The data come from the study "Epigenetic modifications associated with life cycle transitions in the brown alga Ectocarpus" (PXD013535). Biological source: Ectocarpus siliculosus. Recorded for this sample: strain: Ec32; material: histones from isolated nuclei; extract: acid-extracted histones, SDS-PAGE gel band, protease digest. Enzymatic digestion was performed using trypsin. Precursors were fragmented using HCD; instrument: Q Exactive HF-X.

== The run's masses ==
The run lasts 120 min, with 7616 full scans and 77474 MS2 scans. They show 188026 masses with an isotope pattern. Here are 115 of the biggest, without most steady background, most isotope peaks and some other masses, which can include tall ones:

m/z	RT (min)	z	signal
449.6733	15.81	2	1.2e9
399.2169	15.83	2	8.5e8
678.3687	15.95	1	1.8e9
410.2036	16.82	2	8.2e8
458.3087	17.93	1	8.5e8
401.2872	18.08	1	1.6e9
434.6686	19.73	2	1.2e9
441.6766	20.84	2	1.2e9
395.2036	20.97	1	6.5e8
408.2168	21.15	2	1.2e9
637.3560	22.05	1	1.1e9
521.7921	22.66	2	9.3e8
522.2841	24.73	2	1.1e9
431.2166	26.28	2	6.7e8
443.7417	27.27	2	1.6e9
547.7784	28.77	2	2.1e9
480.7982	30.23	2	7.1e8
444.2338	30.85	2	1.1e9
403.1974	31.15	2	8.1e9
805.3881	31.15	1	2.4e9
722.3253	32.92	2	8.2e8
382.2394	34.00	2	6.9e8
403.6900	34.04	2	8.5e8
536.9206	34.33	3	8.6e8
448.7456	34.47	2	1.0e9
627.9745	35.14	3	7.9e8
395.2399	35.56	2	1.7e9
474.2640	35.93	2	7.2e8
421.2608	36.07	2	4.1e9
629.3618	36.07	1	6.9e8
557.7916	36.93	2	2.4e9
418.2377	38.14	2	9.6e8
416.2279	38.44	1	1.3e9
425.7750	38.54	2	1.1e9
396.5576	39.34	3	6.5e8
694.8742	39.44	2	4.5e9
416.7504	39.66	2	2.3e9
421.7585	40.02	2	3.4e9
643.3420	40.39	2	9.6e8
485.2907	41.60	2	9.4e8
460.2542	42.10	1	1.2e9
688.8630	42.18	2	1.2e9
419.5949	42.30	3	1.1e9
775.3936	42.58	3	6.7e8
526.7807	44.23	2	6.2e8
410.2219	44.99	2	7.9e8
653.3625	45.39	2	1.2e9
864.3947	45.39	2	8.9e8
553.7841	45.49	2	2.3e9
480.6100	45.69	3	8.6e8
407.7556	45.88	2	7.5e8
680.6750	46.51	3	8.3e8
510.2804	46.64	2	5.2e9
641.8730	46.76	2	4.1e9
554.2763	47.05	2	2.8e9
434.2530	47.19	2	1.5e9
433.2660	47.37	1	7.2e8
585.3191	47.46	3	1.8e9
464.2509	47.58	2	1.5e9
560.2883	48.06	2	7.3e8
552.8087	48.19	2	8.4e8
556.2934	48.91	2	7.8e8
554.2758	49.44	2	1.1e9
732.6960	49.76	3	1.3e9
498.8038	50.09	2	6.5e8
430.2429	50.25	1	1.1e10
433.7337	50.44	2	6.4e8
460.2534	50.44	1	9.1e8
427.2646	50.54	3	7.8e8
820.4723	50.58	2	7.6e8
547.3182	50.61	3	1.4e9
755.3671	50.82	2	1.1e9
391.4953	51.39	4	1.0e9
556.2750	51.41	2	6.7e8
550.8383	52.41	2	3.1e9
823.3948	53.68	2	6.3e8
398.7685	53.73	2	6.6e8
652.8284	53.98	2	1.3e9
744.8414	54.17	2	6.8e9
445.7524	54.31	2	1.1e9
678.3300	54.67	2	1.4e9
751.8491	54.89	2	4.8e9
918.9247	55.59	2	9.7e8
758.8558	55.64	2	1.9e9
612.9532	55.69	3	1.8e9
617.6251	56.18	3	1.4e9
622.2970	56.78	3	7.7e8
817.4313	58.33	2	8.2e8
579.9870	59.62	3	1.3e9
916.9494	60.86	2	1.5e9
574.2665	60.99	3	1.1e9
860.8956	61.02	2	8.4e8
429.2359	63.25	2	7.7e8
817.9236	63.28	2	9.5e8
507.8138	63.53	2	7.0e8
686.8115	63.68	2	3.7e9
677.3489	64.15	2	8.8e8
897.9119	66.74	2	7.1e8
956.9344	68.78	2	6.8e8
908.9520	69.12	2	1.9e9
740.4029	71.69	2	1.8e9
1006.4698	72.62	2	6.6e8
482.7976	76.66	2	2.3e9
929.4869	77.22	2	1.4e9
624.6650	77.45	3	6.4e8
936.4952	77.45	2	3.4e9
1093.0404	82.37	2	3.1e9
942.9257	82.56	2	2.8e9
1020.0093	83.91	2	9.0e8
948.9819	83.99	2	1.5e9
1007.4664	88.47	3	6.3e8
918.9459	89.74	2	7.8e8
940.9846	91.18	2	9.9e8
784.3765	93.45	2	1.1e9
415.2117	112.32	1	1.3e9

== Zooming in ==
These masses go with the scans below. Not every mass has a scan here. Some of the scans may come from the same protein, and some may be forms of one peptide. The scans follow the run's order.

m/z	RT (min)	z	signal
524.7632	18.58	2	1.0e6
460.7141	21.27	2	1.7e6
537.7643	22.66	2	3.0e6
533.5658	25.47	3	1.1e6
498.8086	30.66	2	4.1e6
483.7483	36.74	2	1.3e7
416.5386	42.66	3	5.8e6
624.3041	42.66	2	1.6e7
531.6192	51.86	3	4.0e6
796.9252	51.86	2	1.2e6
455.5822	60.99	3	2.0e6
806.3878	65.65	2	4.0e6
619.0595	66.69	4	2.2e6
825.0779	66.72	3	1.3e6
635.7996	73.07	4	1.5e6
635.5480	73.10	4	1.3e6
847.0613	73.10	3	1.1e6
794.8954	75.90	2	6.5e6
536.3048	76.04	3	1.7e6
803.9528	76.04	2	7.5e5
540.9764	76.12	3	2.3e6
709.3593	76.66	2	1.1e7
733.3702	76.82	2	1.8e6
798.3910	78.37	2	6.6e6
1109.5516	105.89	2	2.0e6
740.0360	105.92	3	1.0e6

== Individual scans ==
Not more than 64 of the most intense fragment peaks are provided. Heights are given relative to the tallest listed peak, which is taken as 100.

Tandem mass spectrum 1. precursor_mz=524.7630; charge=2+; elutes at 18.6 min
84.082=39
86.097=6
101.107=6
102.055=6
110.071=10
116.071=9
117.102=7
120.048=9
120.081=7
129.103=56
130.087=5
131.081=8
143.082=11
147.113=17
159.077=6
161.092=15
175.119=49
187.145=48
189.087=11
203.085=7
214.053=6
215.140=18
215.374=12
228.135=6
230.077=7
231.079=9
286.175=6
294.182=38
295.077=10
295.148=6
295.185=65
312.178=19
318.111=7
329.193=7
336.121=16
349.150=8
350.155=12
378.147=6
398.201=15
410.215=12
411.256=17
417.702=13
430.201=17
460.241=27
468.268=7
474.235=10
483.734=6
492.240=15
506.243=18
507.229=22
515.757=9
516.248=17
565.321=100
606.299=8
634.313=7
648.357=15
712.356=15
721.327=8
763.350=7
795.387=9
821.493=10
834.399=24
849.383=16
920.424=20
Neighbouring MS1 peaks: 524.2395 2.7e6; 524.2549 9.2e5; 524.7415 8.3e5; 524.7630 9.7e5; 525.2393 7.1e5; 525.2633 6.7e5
Labelled peaks:
mz,ion
175.119,y1 +R
329.193,y3 +GP
721.327,y6 +DYN
849.383,y7 +Q
920.424,y8 +A
101.107,a1
515.757,parent-H2O^2
516.248,parent-NH3^2
84.082,imm(K-NH3)
Possible peptides: {"KAQDYNGPR": "90%"}

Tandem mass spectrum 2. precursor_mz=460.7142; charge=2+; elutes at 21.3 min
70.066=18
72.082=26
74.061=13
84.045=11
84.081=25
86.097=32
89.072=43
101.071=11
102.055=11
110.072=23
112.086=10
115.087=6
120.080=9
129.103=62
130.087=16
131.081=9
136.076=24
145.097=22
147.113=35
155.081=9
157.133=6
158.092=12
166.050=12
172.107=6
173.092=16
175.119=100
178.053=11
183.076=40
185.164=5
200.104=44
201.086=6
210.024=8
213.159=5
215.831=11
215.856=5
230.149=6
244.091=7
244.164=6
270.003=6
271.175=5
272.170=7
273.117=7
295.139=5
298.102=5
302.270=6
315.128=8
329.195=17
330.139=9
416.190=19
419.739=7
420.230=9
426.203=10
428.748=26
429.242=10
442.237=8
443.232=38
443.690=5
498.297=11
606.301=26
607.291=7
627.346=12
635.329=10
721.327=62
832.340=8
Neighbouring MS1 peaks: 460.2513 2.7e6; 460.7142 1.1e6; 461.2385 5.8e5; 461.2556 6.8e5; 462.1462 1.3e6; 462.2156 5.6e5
Relative to scan 1, the neutral mass is about 128.10 Da lighter. Shared peaks include scan 1's y1, y3 and y6.
Labelled peaks:
mz,ion
175.119,y1 +R
272.170,y2 +P
329.195,y3 +G
443.232,y4 +N
606.301,y5 +Y
721.327,y6 +D
200.104,b2 +AQ
315.128,b3 +D
158.092,y1-NH3
426.203,y4-NH3
295.139,y5-NH3^2
416.190,y7-H2O^2
183.076,b2-NH3
298.102,b3-NH3
172.107,a2
155.081,internal GP
244.091,internal QD
70.066,imm(P)
84.045,imm(Q-NH3)
101.071,imm(Q)
112.086,imm(R-NH3)
136.076,imm(Y)
Possible peptides: {"AQDYNGPR": "95%"}

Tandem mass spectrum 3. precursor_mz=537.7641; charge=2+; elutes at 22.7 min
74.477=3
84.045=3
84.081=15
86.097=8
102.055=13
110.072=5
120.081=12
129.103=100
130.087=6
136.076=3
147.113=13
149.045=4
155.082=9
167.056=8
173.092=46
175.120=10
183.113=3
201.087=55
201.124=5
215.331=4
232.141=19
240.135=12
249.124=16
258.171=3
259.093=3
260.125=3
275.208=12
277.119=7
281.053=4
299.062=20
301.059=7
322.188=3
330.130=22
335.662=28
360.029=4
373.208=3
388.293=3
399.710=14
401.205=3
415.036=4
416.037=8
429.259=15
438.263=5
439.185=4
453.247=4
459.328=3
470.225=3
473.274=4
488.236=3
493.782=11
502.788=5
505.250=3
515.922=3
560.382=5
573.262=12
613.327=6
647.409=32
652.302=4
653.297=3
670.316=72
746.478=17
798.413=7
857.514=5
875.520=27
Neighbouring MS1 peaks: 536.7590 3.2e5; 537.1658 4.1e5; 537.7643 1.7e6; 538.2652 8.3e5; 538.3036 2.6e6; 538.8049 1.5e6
Labelled peaks:
mz,ion
175.120,y1 +R
232.141,y2 +G
573.262,y5 +PED
670.316,y6 +P
335.662,y6^2
798.413,y7 +K
399.710,y7^2
277.119,b2 +FE
652.302,y6-H2O
249.124,a2
439.185,internal PPED
84.045,imm(E-H2O)
84.081,imm(K-NH3)
102.055,imm(E)
120.081,imm(F)
Possible peptides: {"FEKPPEDGR": "99%"}
Probable co-eluting peptide: AEEVSTAIKK, 2+, precursor 538.30. Ions: y1 147.113, b2 201.087, y2 275.208, b3 330.130, y3 388.293, y4 459.328, y5 560.382, y6 647.409, y7 746.478, y8 875.520

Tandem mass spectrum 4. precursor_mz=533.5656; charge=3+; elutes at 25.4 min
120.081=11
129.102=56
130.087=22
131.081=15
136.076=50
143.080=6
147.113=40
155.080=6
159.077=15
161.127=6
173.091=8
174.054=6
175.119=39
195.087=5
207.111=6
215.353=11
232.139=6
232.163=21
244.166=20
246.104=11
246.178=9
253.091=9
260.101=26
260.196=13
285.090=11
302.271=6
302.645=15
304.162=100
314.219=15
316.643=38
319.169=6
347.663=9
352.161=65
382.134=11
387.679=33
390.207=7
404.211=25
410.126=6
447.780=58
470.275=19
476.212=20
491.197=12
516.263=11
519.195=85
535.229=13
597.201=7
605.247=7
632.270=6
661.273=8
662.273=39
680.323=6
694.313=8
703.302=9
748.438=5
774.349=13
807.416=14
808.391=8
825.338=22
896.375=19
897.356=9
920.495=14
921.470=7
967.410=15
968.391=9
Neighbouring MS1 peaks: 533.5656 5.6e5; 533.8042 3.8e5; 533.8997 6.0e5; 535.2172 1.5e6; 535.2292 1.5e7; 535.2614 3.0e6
Labelled peaks:
mz,ion
175.119,y1 +R
232.139,y2 +G
632.270,y8
316.643,y8^2
703.302,y9 +A
352.161,y9^2
774.349,y10 +A
387.679,y10^2
825.338,b8
896.375,b9 +A
967.410,b10 +A
Possible peptides: {"RC(cam)GHGDAAAADGGGGGGR": "25%"}

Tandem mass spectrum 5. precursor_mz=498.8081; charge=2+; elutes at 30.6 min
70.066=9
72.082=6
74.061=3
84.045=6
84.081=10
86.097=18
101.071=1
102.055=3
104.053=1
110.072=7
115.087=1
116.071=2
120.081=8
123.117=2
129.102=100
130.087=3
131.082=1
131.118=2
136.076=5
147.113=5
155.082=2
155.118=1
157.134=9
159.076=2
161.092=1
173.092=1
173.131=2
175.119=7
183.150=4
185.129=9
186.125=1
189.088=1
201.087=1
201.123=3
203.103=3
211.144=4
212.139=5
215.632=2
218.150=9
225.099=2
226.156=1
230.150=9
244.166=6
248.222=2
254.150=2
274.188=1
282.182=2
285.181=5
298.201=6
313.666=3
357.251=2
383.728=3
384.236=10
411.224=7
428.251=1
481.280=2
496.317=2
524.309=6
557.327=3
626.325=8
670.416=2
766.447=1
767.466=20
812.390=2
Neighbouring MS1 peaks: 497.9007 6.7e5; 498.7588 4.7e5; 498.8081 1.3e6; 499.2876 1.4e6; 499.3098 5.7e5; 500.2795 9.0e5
Labelled peaks:
mz,ion
147.113,y1 +K
244.166,y2 +P
357.251,y3 +L
557.327,y5 +AE
670.416,y6 +L
767.466,y7 +P
384.236,y7^2
230.150,b2 +TK
129.102,y1-H2O
130.087,y1-NH3
226.156,y2-H2O
212.139,b2-H2O
74.061,a1
282.182,internal PLA
411.224,internal PLAE
524.309,internal PLAEL
70.066,imm(P)
84.045,imm(E-H2O)
84.081,imm(K-NH3)
86.097,imm(L/I)
102.055,imm(E)
Possible peptides: {"TKPLAELPK": "95%"}

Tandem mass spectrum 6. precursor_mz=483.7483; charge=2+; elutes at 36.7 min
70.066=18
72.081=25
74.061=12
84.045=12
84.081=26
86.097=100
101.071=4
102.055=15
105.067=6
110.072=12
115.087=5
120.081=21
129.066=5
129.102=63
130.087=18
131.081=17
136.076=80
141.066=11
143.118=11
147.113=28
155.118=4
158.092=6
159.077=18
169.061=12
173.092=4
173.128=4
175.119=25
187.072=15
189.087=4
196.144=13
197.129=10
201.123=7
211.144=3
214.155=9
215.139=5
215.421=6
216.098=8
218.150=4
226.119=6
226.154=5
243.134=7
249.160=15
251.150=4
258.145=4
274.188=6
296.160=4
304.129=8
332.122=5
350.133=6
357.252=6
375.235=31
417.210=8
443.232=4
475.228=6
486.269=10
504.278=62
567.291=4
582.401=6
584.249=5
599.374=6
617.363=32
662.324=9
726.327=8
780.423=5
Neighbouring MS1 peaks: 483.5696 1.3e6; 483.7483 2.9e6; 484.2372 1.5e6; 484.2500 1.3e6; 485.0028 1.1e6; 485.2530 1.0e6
Labelled peaks:
mz,ion
175.119,y1 +R
274.188,y2 +V
375.235,y3 +T
504.278,y4 +E
617.363,y5 +I
780.423,y6 +Y
187.072,b2 +EG
350.133,b3 +Y
158.092,y1-NH3
486.269,y4-H2O
169.061,b2-H2O
332.122,b3-H2O
102.055,a1
159.077,a2
173.128,internal TV-CO
201.123,internal TV
215.139,internal IE-CO
243.134,internal IE
72.081,imm(V)
74.061,imm(T)
84.045,imm(E-H2O)
86.097,imm(L/I)
136.076,imm(Y)
Possible peptides: {"EGYIETVR": "99%"}

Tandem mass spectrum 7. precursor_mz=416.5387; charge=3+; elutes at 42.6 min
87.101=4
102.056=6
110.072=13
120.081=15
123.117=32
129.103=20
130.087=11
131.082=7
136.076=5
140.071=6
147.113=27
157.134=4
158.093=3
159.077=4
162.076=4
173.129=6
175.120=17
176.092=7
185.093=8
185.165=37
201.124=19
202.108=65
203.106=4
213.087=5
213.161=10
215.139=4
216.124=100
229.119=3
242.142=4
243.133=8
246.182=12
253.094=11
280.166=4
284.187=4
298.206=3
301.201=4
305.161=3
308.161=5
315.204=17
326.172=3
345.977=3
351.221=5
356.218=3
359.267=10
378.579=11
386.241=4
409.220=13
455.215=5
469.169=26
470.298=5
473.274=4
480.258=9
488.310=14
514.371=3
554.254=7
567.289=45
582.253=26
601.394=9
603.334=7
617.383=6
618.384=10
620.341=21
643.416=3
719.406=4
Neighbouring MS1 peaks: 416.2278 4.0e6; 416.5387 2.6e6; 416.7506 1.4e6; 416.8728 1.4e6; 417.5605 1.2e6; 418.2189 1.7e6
Labelled peaks:
mz,ion
175.120,y1 +R
409.220,y3 +SF
480.258,y4 +A
567.289,y5 +S
253.094,b2 +HD
469.169,b4 +TD
582.253,b5 +L
158.093,y1-NH3
305.161,y2-NH3
110.072,imm(H)
120.081,imm(F)
Possible peptides: {"HDTDLVSASFR": "99%"}

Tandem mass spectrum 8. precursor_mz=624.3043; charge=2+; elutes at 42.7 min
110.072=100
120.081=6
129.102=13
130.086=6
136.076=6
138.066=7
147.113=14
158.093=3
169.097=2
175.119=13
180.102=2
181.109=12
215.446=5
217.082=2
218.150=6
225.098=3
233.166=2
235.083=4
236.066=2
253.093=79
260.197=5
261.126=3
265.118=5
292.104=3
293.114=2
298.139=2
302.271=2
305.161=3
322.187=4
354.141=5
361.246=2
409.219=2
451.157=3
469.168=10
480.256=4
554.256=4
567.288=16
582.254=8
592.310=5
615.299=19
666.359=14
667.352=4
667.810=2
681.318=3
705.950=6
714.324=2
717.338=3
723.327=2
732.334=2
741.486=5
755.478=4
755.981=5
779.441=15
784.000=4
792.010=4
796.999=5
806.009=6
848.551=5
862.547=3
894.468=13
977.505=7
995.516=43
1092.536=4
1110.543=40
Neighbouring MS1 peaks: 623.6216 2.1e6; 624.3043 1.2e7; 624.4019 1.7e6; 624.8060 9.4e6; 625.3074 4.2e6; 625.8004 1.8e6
The same neutral mass as scan 7, in a different charge state and at about the same time. Shared peaks include scan 7's b2, b4, b5, y1, y3, y4 and y5.
Labelled peaks:
mz,ion
175.119,y1 +R
322.187,y2 +F
409.219,y3 +S
480.256,y4 +A
567.288,y5 +S
666.359,y6 +V
779.441,y7 +L
894.468,y8 +D
995.516,y9 +T
1110.543,y10 +D
253.093,b2 +HD
354.141,b3 +T
469.168,b4 +D
582.254,b5 +L
681.318,b6 +V
158.093,y1-NH3
305.161,y2-NH3
977.505,y9-H2O
1092.536,y10-H2O
235.083,b2-H2O
451.157,b4-H2O
225.098,a2
554.256,a5
615.299,parent-H2O^2
217.082,internal DT
110.072,imm(H)
120.081,imm(F)
Possible peptides: {"HDTDLVSASFR": "99%"}

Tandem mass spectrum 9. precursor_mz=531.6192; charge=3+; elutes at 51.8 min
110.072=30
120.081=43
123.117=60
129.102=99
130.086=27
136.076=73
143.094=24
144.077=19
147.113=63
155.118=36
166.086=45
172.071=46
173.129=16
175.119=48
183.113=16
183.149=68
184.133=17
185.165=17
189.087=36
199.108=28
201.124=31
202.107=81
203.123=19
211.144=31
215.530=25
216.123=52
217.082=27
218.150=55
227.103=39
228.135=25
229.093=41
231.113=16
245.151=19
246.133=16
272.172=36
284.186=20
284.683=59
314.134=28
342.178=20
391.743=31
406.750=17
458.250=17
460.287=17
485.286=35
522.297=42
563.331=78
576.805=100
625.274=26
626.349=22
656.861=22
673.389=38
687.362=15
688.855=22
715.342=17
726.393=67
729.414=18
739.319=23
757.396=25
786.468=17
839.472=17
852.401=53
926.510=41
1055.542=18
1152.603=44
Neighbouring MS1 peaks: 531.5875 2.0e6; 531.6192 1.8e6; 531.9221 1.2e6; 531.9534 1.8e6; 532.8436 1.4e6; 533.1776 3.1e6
Labelled peaks:
mz,ion
147.113,y1 +K
563.331,y4 +PYR
726.393,y5 +Y
839.472,y6 +I
926.510,y7 +S
1055.542,y8 +E
1152.603,y9 +P
576.805,y9^2
172.071,b2 +NG
229.093,b3 +G
342.178,b4 +I
129.102,y1-H2O
130.086,y1-NH3
144.077,a2
228.135,internal GGI
314.134,internal PES
136.076,imm(Y)
Possible peptides: {"NGGIVPESIYPYRK": "99%"}

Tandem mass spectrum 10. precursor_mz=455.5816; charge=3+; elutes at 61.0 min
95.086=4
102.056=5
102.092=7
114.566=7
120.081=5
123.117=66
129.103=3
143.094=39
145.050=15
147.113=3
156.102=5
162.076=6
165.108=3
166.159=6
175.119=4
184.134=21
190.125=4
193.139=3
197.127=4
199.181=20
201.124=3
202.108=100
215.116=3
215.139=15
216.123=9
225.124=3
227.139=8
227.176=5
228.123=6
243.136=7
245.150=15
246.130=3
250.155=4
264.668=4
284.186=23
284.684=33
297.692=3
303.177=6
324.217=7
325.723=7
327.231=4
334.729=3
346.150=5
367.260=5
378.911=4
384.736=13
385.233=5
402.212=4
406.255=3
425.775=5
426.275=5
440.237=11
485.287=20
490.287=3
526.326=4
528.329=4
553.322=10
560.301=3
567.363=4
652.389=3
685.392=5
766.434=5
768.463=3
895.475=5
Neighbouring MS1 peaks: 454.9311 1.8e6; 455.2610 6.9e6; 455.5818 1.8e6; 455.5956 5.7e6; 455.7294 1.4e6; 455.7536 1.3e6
Labelled peaks: no ion series assigned
Possible peptides: no peptide assigned
A peptide near this m/z would explain some peaks: LLELENVLHQR, 3+, precursor 455.26. Ions: y1 175.119, b2 227.176, y2 303.177, y3 440.237, y4 553.322, y5 652.389, y6 766.434, y7 895.475

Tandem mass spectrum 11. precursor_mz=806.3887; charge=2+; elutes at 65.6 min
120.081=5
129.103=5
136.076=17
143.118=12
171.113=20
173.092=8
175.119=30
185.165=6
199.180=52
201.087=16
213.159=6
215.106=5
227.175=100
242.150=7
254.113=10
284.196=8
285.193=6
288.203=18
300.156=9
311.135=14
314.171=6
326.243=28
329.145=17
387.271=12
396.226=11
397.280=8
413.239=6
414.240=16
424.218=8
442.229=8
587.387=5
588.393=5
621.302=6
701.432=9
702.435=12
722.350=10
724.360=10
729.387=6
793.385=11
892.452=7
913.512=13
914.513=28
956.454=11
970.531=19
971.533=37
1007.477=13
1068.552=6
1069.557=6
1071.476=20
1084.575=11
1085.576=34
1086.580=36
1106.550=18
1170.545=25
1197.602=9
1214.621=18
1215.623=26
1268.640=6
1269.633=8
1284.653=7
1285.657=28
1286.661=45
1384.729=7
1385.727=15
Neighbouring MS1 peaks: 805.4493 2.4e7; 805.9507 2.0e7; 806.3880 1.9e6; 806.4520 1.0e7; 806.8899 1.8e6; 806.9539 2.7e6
Labelled peaks:
mz,ion
175.119,y1 +R
621.302,y5
722.350,y6 +T
793.385,y7 +A
956.454,y8 +Y
1071.476,y9 +D
1170.545,y10 +V
201.087,b2 +EA
329.145,b4 +AG
442.229,b5 +I
729.387,y7-CH4SO
892.452,y8-CH4SO
1007.477,y9-CH4SO
1106.550,y10-CH4SO
254.113,b3-H2O
311.135,b4-H2O
424.218,b5-H2O
173.092,a2
242.150,internal AGI
136.076,imm(Y)
Possible peptides: {"EAAGIVDYATGM(ox)LER": "99%"}

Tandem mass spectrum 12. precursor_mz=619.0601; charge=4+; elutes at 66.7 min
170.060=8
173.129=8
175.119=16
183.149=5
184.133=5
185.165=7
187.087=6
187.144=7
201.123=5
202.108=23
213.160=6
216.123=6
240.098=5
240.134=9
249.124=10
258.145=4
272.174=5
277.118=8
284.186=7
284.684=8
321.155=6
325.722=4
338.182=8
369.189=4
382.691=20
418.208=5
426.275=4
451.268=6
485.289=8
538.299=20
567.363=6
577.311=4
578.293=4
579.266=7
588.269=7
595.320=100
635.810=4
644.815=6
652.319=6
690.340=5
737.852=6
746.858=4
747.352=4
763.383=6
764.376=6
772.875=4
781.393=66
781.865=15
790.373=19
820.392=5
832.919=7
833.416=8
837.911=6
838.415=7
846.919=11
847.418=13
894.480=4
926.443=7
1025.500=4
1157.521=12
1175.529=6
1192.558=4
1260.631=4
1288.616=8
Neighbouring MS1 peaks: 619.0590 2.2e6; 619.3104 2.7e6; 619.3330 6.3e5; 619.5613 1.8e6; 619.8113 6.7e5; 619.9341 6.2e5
Labelled peaks:
mz,ion
175.119,y1 +R
338.182,y2 +Y
451.268,y3 +L
538.299,y4 +S
595.320,y5 +G
781.393,y6 +W
894.480,y7 +L
690.340,y18^3
277.118,b2 +FE
746.858,b13^2
790.373,b14^2 +S
846.919,b15^2 +L
321.155,y2-NH3
577.311,y5-H2O
578.293,y5-NH3
763.383,y6-H2O
764.376,y6-NH3
382.691,y6-NH3^2
737.852,b13-H2O^2
781.865,b14-NH3^2
837.911,b15-H2O^2
249.124,a2
173.129,internal SL-CO
201.123,internal SL
240.134,internal EK-H2O
258.145,internal EK
838.415,b15-H2O^2 iso1
847.418,b15^2 iso1
Possible peptides: {"FEKPPEDGRFSTTSLWGSLYR": "99%"}

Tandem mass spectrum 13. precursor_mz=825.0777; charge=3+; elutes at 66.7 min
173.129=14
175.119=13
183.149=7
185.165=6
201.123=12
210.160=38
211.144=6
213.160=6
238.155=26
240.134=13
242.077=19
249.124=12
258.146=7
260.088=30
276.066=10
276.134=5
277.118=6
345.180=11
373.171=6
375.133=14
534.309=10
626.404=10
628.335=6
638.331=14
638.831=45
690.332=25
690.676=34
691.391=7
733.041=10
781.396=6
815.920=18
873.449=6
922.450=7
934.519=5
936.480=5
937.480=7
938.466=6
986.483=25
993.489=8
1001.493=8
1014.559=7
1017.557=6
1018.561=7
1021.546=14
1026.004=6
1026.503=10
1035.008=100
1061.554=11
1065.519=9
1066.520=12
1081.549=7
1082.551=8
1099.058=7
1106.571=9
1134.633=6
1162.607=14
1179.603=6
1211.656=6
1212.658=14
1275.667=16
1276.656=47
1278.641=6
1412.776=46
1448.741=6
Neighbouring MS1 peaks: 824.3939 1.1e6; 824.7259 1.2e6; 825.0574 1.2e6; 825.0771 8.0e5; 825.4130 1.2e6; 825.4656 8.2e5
The same neutral mass as scan 12, in a different charge state and at about the same time. The peaks in common include scan 12's b2, y1 and y6.
Labelled peaks:
mz,ion
175.119,y1 +R
781.396,y6
815.920,y14^2
986.483,y17^2 +PED
1035.008,y18^2 +P
1099.058,y19^2 +K
733.041,y19^3
277.118,b2 +FE
1026.004,y18-H2O^2
1026.503,y18-NH3^2
249.124,a2
240.134,internal GSL-H2O
258.146,internal GSL
Possible peptides: {"FEKPPEDGRFSTTSLWGSLYR": "90%"}

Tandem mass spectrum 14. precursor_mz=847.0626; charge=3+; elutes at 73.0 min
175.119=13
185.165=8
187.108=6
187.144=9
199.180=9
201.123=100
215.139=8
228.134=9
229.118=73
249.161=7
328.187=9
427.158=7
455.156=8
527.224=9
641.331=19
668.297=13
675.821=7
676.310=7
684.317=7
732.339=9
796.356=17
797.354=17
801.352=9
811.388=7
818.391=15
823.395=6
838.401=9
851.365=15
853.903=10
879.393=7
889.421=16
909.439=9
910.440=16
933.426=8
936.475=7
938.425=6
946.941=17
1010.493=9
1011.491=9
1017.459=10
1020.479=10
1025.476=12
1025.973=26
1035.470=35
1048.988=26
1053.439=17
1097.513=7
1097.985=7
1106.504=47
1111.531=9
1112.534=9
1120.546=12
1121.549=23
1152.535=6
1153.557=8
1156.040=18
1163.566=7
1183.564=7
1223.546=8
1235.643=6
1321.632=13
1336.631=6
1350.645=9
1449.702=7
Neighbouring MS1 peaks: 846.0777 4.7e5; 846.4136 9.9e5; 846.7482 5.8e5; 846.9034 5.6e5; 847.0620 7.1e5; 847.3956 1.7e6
Labelled peaks:
mz,ion
641.331,y5
801.352,y6 +C(cam)
938.425,y7 +H
1035.470,y8 +P
1163.566,y9 +K
1321.632,y11 +SA
1449.702,y12 +Q
818.391,y13^2 +W
853.903,y14^2 +A
889.421,y15^2 +A
946.941,y16^2 +D
1020.479,y17^2 +F
1048.988,y18^2 +G
1106.504,y19^2 +D
1156.040,y20^2 +V
229.118,b2 +DL
328.187,b3 +V
1017.459,y8-H2O
1097.513,y19-H2O^2
1097.985,y19-NH3^2
201.123,a2
Possible peptides: {"DLVDGFDAAWQSAKPHC(cam)PSYFK": "99%"}

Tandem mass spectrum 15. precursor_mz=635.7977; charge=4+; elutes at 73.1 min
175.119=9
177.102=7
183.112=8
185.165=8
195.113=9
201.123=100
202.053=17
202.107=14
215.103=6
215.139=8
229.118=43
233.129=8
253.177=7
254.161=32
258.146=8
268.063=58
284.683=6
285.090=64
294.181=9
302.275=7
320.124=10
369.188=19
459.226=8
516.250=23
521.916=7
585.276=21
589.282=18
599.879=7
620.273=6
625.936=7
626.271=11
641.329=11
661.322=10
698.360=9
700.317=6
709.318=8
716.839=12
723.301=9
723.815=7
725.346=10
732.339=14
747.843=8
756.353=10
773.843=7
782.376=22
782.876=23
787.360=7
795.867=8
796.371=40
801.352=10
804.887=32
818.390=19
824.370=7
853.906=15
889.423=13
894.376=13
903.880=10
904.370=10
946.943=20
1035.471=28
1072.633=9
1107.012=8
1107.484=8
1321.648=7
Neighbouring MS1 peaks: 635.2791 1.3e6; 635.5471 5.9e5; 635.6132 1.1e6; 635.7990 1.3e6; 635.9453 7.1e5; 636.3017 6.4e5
Labelled peaks:
mz,ion
294.181,y2 +FK
641.329,y5 +PSY
801.352,y6 +C(cam)
1035.471,y8 +PH
1321.648,y11 +SAK
661.322,y11^2
725.346,y12^2 +Q
818.390,y13^2 +W
853.906,y14^2 +A
889.423,y15^2 +A
946.943,y16^2 +D
229.118,b2 +DL
716.839,y12-NH3^2
201.123,a2
320.124,internal DGF
Possible peptides: {"DLVDGFDAAWQSAKPHC(cam)PSYFK selected as M+1": "99%"}

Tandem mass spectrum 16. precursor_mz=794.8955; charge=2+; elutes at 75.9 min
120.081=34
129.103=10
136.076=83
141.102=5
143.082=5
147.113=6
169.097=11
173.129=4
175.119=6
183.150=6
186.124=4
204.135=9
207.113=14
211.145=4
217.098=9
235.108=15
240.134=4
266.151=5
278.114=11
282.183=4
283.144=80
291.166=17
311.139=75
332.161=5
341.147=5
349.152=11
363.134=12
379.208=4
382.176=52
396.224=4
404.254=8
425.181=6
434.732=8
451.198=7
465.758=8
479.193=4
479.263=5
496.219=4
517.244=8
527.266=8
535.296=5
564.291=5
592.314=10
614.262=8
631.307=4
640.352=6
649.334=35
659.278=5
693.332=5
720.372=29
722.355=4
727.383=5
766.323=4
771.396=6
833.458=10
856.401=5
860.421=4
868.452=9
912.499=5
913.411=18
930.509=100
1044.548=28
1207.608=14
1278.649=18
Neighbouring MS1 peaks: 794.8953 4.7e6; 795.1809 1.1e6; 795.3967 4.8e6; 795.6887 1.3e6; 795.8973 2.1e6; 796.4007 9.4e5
Labelled peaks:
mz,ion
147.113,y1 +K
204.135,y2 +G
291.166,y3 +S
404.254,y4 +L
535.296,y5 +M
592.314,y6 +G
649.334,y7 +G
720.372,y8 +A
833.458,y9 +L
930.509,y10 +P
465.758,y10^2
1044.548,y11 +N
1207.608,y12 +Y
1278.649,y13 +A
311.139,b2 +FY
382.176,b3 +A
659.278,b5 +YN
129.103,y1-H2O
186.124,y2-H2O
912.499,y10-H2O
283.144,a2
183.150,internal PL-CO
207.113,internal YA-CO
211.145,internal PL
235.108,internal YA
278.114,internal YN
282.183,internal PLA
332.161,internal MLS
349.152,internal AYN
396.224,internal NPLA
527.266,internal PLAGGM
120.081,imm(F)
136.076,imm(Y)
Possible peptides: {"FYAYNPLAGGMLSGK": "99%"}

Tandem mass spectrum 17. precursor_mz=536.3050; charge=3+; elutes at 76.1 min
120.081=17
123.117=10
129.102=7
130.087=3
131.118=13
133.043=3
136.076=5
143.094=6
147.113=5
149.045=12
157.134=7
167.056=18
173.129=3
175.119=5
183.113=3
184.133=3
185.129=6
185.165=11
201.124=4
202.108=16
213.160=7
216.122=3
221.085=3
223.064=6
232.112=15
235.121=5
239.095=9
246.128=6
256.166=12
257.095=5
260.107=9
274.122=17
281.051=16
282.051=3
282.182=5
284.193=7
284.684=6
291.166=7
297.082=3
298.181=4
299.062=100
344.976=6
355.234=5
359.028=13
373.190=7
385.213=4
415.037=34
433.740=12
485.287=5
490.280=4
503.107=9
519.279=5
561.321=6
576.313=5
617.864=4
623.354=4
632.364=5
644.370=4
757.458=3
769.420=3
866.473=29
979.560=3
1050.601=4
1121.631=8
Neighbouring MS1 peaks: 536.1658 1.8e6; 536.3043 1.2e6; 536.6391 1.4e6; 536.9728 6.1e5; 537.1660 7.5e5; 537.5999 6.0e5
Labelled peaks:
mz,ion
147.113,y1 +K
291.166,y3 +SG
519.279,y5 +LD
632.364,y6 +I
769.420,y7 +H
385.213,y7^2
866.473,y8 +P
433.740,y8^2
979.560,y9 +L
490.280,y9^2
1050.601,y10 +A
1121.631,y11 +A
561.321,y11^2
617.864,y12^2 +I
274.122,b2 +IC(cam)
373.190,b3 +V
129.102,y1-H2O
130.087,y1-NH3
246.128,a2
256.166,internal IAA
282.182,internal ALP
355.234,internal VIAA
576.313,internal PHILD
133.043,imm(C(cam))
Possible peptides: {"IC(cam)VIAALPHILDSGK": "99%"}

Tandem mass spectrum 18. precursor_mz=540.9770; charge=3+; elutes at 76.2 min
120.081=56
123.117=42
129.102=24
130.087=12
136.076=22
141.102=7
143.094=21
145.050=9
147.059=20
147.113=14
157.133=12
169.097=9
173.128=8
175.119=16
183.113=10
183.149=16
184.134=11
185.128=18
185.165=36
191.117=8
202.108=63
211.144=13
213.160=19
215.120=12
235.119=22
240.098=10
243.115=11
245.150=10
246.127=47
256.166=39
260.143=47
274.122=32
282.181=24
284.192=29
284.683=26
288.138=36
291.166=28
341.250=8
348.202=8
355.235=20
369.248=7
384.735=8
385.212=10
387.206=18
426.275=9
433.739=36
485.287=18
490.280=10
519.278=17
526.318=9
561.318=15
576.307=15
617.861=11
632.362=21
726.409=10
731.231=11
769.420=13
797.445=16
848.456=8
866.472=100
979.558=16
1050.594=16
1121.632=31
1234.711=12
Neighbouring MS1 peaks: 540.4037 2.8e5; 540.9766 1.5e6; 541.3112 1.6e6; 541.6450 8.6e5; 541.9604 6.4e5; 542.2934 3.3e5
Relative to scan 17, this peptide measures about 14.02 Da heavier. Shared peaks include that scan's y8, y8^2, y9, y9^2, y10, y11, y11^2 and y12^2. Moved by the same mass: that scan's b2 to 288.138, b3 to 387.206.
Labelled peaks:
mz,ion
147.113,y1 +K
291.166,y3 +SG
519.278,y5 +LD
260.143,y5^2
632.362,y6 +I
769.420,y7 +H
385.212,y7^2
866.472,y8 +P
433.739,y8^2
979.558,y9 +L
490.280,y9^2
1050.594,y10 +A
1121.632,y11 +A
561.318,y11^2
1234.711,y12 +I
617.861,y12^2
288.138,b2 +IC(pam)
387.206,b3 +V
129.102,y1-H2O
130.087,y1-NH3
848.456,y8-H2O
256.166,internal IAA
282.181,internal ALP
348.202,internal LPH
355.235,internal VIAA
369.248,internal IAAL
Possible peptides: {"IC(pam)VIAALPHILDSGK": "70%"}

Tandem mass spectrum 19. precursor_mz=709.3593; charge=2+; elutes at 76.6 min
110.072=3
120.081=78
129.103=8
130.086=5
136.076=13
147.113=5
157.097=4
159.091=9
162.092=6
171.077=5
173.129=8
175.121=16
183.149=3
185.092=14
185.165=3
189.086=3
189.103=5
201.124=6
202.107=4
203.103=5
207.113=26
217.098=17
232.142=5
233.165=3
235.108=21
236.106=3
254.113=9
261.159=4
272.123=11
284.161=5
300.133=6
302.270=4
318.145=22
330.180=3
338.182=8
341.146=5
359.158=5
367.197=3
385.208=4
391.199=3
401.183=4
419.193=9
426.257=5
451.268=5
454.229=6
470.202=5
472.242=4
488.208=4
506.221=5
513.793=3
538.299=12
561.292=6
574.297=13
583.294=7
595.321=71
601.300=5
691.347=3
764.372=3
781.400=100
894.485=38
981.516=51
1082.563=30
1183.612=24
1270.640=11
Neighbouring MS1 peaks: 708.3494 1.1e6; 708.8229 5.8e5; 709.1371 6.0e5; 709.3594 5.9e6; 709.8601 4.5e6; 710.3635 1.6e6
Relative to scan 12, the neutral mass is about 1055.51 Da lighter. The peaks in common include scan 12's y1, y2, y3, y4, y5, y6 and y7.
Labelled peaks:
mz,ion
175.121,y1 +R
338.182,y2 +Y
451.268,y3 +L
538.299,y4 +S
595.321,y5 +G
781.400,y6 +W
894.485,y7 +L
981.516,y8 +S
1082.563,y9 +T
1183.612,y10 +T
1270.640,y11 +S
235.108,b2 +FS
764.372,y6-NH3
217.098,b2-H2O
318.145,b3-H2O
419.193,b4-H2O
506.221,b5-H2O
207.113,a2
171.077,internal ST-H2O
173.129,internal SL-CO
185.092,internal TT-H2O
189.086,internal ST
201.124,internal SL
203.103,internal TT
120.081,imm(F)
136.076,imm(Y)
159.091,imm(W)
Possible peptides: {"FSTTSLWGSLYR": "99%"}

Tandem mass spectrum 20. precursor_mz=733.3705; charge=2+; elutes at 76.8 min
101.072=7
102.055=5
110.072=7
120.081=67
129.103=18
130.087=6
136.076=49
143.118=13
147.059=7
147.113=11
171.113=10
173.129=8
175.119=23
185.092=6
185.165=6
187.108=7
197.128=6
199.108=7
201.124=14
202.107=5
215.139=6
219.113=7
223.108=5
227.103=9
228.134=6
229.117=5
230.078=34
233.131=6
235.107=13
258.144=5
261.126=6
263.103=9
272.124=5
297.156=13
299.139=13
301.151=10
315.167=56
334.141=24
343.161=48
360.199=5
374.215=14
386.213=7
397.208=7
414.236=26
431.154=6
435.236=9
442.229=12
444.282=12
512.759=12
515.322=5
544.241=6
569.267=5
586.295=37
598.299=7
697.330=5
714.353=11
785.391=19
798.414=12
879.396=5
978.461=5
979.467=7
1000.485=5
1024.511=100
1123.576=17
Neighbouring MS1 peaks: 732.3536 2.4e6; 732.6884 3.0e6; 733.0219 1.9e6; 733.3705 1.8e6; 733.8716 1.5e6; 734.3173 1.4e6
Labelled peaks:
mz,ion
175.119,y1 +R
435.236,y3 +PY
598.299,y4 +Y
798.414,y6 +SI
1024.511,y8 +PE
512.759,y8^2
1123.576,y9 +V
230.078,b3 +N(deam)GG
343.161,b4 +I
442.229,b5 +V
315.167,a4
414.236,a5
228.134,internal GGI
102.055,imm(E)
136.076,imm(Y)
Possible peptides: {"N(deam)GGIVPESIYPYR": "98%"}

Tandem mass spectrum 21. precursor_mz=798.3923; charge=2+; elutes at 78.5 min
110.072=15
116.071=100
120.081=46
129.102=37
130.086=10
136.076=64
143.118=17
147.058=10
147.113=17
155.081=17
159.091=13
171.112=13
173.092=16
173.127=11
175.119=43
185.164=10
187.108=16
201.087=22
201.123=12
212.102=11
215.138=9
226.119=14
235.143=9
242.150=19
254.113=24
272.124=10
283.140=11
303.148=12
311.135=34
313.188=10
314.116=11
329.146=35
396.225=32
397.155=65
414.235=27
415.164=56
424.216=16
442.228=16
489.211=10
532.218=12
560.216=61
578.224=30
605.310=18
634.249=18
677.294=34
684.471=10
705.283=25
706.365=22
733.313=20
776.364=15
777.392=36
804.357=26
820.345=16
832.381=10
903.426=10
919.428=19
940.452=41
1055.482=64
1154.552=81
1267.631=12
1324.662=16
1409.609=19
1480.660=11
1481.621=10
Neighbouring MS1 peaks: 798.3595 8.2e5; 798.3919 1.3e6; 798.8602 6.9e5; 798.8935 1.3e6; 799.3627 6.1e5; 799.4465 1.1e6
Against scan 11, this peptide measures about 15.99 Da lighter. Recurring here: that scan's b2, b4, b5 and y1. Moved by the same mass: scan 11's y5 to 605.310, y6 to 706.365, y7 to 777.392, y8 to 940.452, y9 to 1055.482.
Labelled peaks:
mz,ion
175.119,y1 +R
605.310,y5
706.365,y6 +T
777.392,y7 +A
940.452,y8 +Y
1055.482,y9 +D
1154.552,y10 +V
1267.631,y11 +I
1324.662,y12 +G
201.087,b2 +EA
272.124,b3 +A
329.146,b4 +G
442.228,b5 +I
254.113,b3-H2O
311.135,b4-H2O
424.216,b5-H2O
173.092,a2
414.235,a5
242.150,internal AGI
313.188,internal AAGI
136.076,imm(Y)
Possible peptides: {"EAAGIVDYATGMLER": "99%"}

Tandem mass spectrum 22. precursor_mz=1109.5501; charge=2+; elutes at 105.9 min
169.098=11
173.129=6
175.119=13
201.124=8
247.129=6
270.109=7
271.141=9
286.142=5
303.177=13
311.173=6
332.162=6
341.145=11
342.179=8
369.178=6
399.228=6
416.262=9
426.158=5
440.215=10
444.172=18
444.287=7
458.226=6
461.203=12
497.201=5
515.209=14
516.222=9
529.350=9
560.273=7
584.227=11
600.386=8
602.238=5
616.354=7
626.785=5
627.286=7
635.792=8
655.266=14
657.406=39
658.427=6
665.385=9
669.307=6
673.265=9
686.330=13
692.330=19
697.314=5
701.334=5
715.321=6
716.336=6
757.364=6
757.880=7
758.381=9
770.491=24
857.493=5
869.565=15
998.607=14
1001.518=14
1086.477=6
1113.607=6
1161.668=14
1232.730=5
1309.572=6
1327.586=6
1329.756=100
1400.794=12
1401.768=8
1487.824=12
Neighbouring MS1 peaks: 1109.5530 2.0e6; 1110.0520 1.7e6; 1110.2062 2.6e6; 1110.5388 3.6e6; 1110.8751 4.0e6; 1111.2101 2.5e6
Labelled peaks:
mz,ion
247.129,y2 +VE
271.141,b3 +GVN
342.179,b4 +A
516.222,b5 +C(pam)
686.330,b7 +GI
757.364,b8 +A
1086.477,b11 +DDV
669.307,b7-NH3
Possible peptides: {"GVNAC(pam)GIADDVTTIIVADATVE": "40%"}

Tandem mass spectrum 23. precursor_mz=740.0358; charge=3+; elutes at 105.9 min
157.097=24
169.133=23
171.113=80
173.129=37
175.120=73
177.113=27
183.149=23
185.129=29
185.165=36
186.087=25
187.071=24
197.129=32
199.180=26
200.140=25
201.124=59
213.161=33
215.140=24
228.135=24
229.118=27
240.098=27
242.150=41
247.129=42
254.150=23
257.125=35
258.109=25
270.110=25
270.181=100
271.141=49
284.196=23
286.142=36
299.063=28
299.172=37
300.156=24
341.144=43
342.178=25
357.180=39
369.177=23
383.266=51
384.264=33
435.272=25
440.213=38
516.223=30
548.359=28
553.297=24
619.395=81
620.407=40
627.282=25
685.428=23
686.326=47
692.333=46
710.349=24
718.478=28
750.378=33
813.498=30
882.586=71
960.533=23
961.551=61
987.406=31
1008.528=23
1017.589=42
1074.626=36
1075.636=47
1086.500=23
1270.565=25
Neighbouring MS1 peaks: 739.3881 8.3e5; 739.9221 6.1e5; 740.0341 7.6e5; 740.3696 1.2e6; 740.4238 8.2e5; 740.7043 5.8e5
Labelled peaks:
mz,ion
247.129,y2 +VE
157.097,b2 +GV
271.141,b3 +N
342.178,b4 +A
516.223,b5 +C(pam)
686.326,b7 +GI
1086.500,b11
229.118,y2-H2O
1270.565,b13-H2O
Possible peptides: {"GVNAC(pam)GIADDVTTIIVADATVE": "40%"}

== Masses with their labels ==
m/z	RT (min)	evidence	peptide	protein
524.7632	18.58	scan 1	KAQDYNGPR	Thioredoxin domain-containing protein (D8LPV4)
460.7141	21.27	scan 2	AQDYNGPR	Thioredoxin domain-containing protein (D8LPV4)
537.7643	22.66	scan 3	FEKPPEDGR	NADP-dependent oxidoreductase domain-containing protein (D7FYC6)
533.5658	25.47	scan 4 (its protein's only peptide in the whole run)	RC(cam)GHGDAAAADGGGGGGR (only a guess)	Palmitoyltransferase DHHC domain-containing protein (D8LIM8), if the peptide is right (rests on one peptide)
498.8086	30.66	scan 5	TKPLAELPK	Thioredoxin domain-containing protein (D8LPV4)
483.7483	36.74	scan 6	EGYIETVR	Thioredoxin domain-containing protein (D8LPV4)
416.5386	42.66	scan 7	HDTDLVSASFR	NADP-dependent oxidoreductase domain-containing protein (D7FYC6)
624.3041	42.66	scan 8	HDTDLVSASFR	NADP-dependent oxidoreductase domain-containing protein (D7FYC6)
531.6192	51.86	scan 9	NGGIVPESIYPYRK	cysteine
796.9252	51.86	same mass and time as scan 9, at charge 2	NGGIVPESIYPYRK	cysteine
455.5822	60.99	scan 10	no label	-
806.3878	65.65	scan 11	EAAGIVDYATGM(ox)LER	Thioredoxin domain-containing protein (D8LPV4)
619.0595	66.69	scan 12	FEKPPEDGRFSTTSLWGSLYR	NADP-dependent oxidoreductase domain-containing protein (D7FYC6)
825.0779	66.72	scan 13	FEKPPEDGRFSTTSLWGSLYR	NADP-dependent oxidoreductase domain-containing protein (D7FYC6)
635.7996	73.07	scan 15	DLVDGFDAAWQSAKPHC(cam)PSYFK selected as M+1	NADP-dependent oxidoreductase domain-containing protein (D7FYC6)
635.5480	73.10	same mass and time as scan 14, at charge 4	DLVDGFDAAWQSAKPHC(cam)PSYFK	NADP-dependent oxidoreductase domain-containing protein (D7FYC6)
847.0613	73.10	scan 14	DLVDGFDAAWQSAKPHC(cam)PSYFK	NADP-dependent oxidoreductase domain-containing protein (D7FYC6)
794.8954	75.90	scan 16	FYAYNPLAGGMLSGK	NADP-dependent oxidoreductase domain-containing protein (D7FYC6)
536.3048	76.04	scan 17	IC(cam)VIAALPHILDSGK	Thioredoxin domain-containing protein (D8LPV4)
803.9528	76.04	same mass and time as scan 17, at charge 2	IC(cam)VIAALPHILDSGK	Thioredoxin domain-containing protein (D8LPV4)
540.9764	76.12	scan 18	IC(pam)VIAALPHILDSGK (uncertain)	Thioredoxin domain-containing protein (D8LPV4), if the peptide is right
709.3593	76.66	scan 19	FSTTSLWGSLYR	NADP-dependent oxidoreductase domain-containing protein (D7FYC6)
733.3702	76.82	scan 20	N(deam)GGIVPESIYPYR	cysteine
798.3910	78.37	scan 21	EAAGIVDYATGMLER	Thioredoxin domain-containing protein (D8LPV4)
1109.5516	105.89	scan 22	GVNAC(pam)GIADDVTTIIVADATVE (only a guess)	cysteine, if the peptide is right
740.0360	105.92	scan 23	GVNAC(pam)GIADDVTTIIVADATVE (only a guess)	cysteine, if the peptide is right

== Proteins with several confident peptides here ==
- Scans 1, 2, 5, 6, 11, 17 and 21: 6 peptides of Thioredoxin domain-containing protein (Esi_0538_0003, D8LPV4). These scans cover residues 96-119, 144-158, 162-169 and 242-250 of its 287 residues. Scan 18 may belong here too.
- Scans 3, 7, 8, 12, 13, 14, 15, 16 and 19: 6 peptides of NADP-dependent oxidoreductase domain-containing protein (Esi_0341_0018, D7FYC6). These scans cover residues 216-230, 233-253, 275-285 and 327-348 of its 348 residues.
- Scans 9 and 20: 2 peptides of Cathepsin-like proteinase (cysteine, D7G512). These scans cover residues 311-324 of its 462 residues. Scans 22 and 23 may belong here too.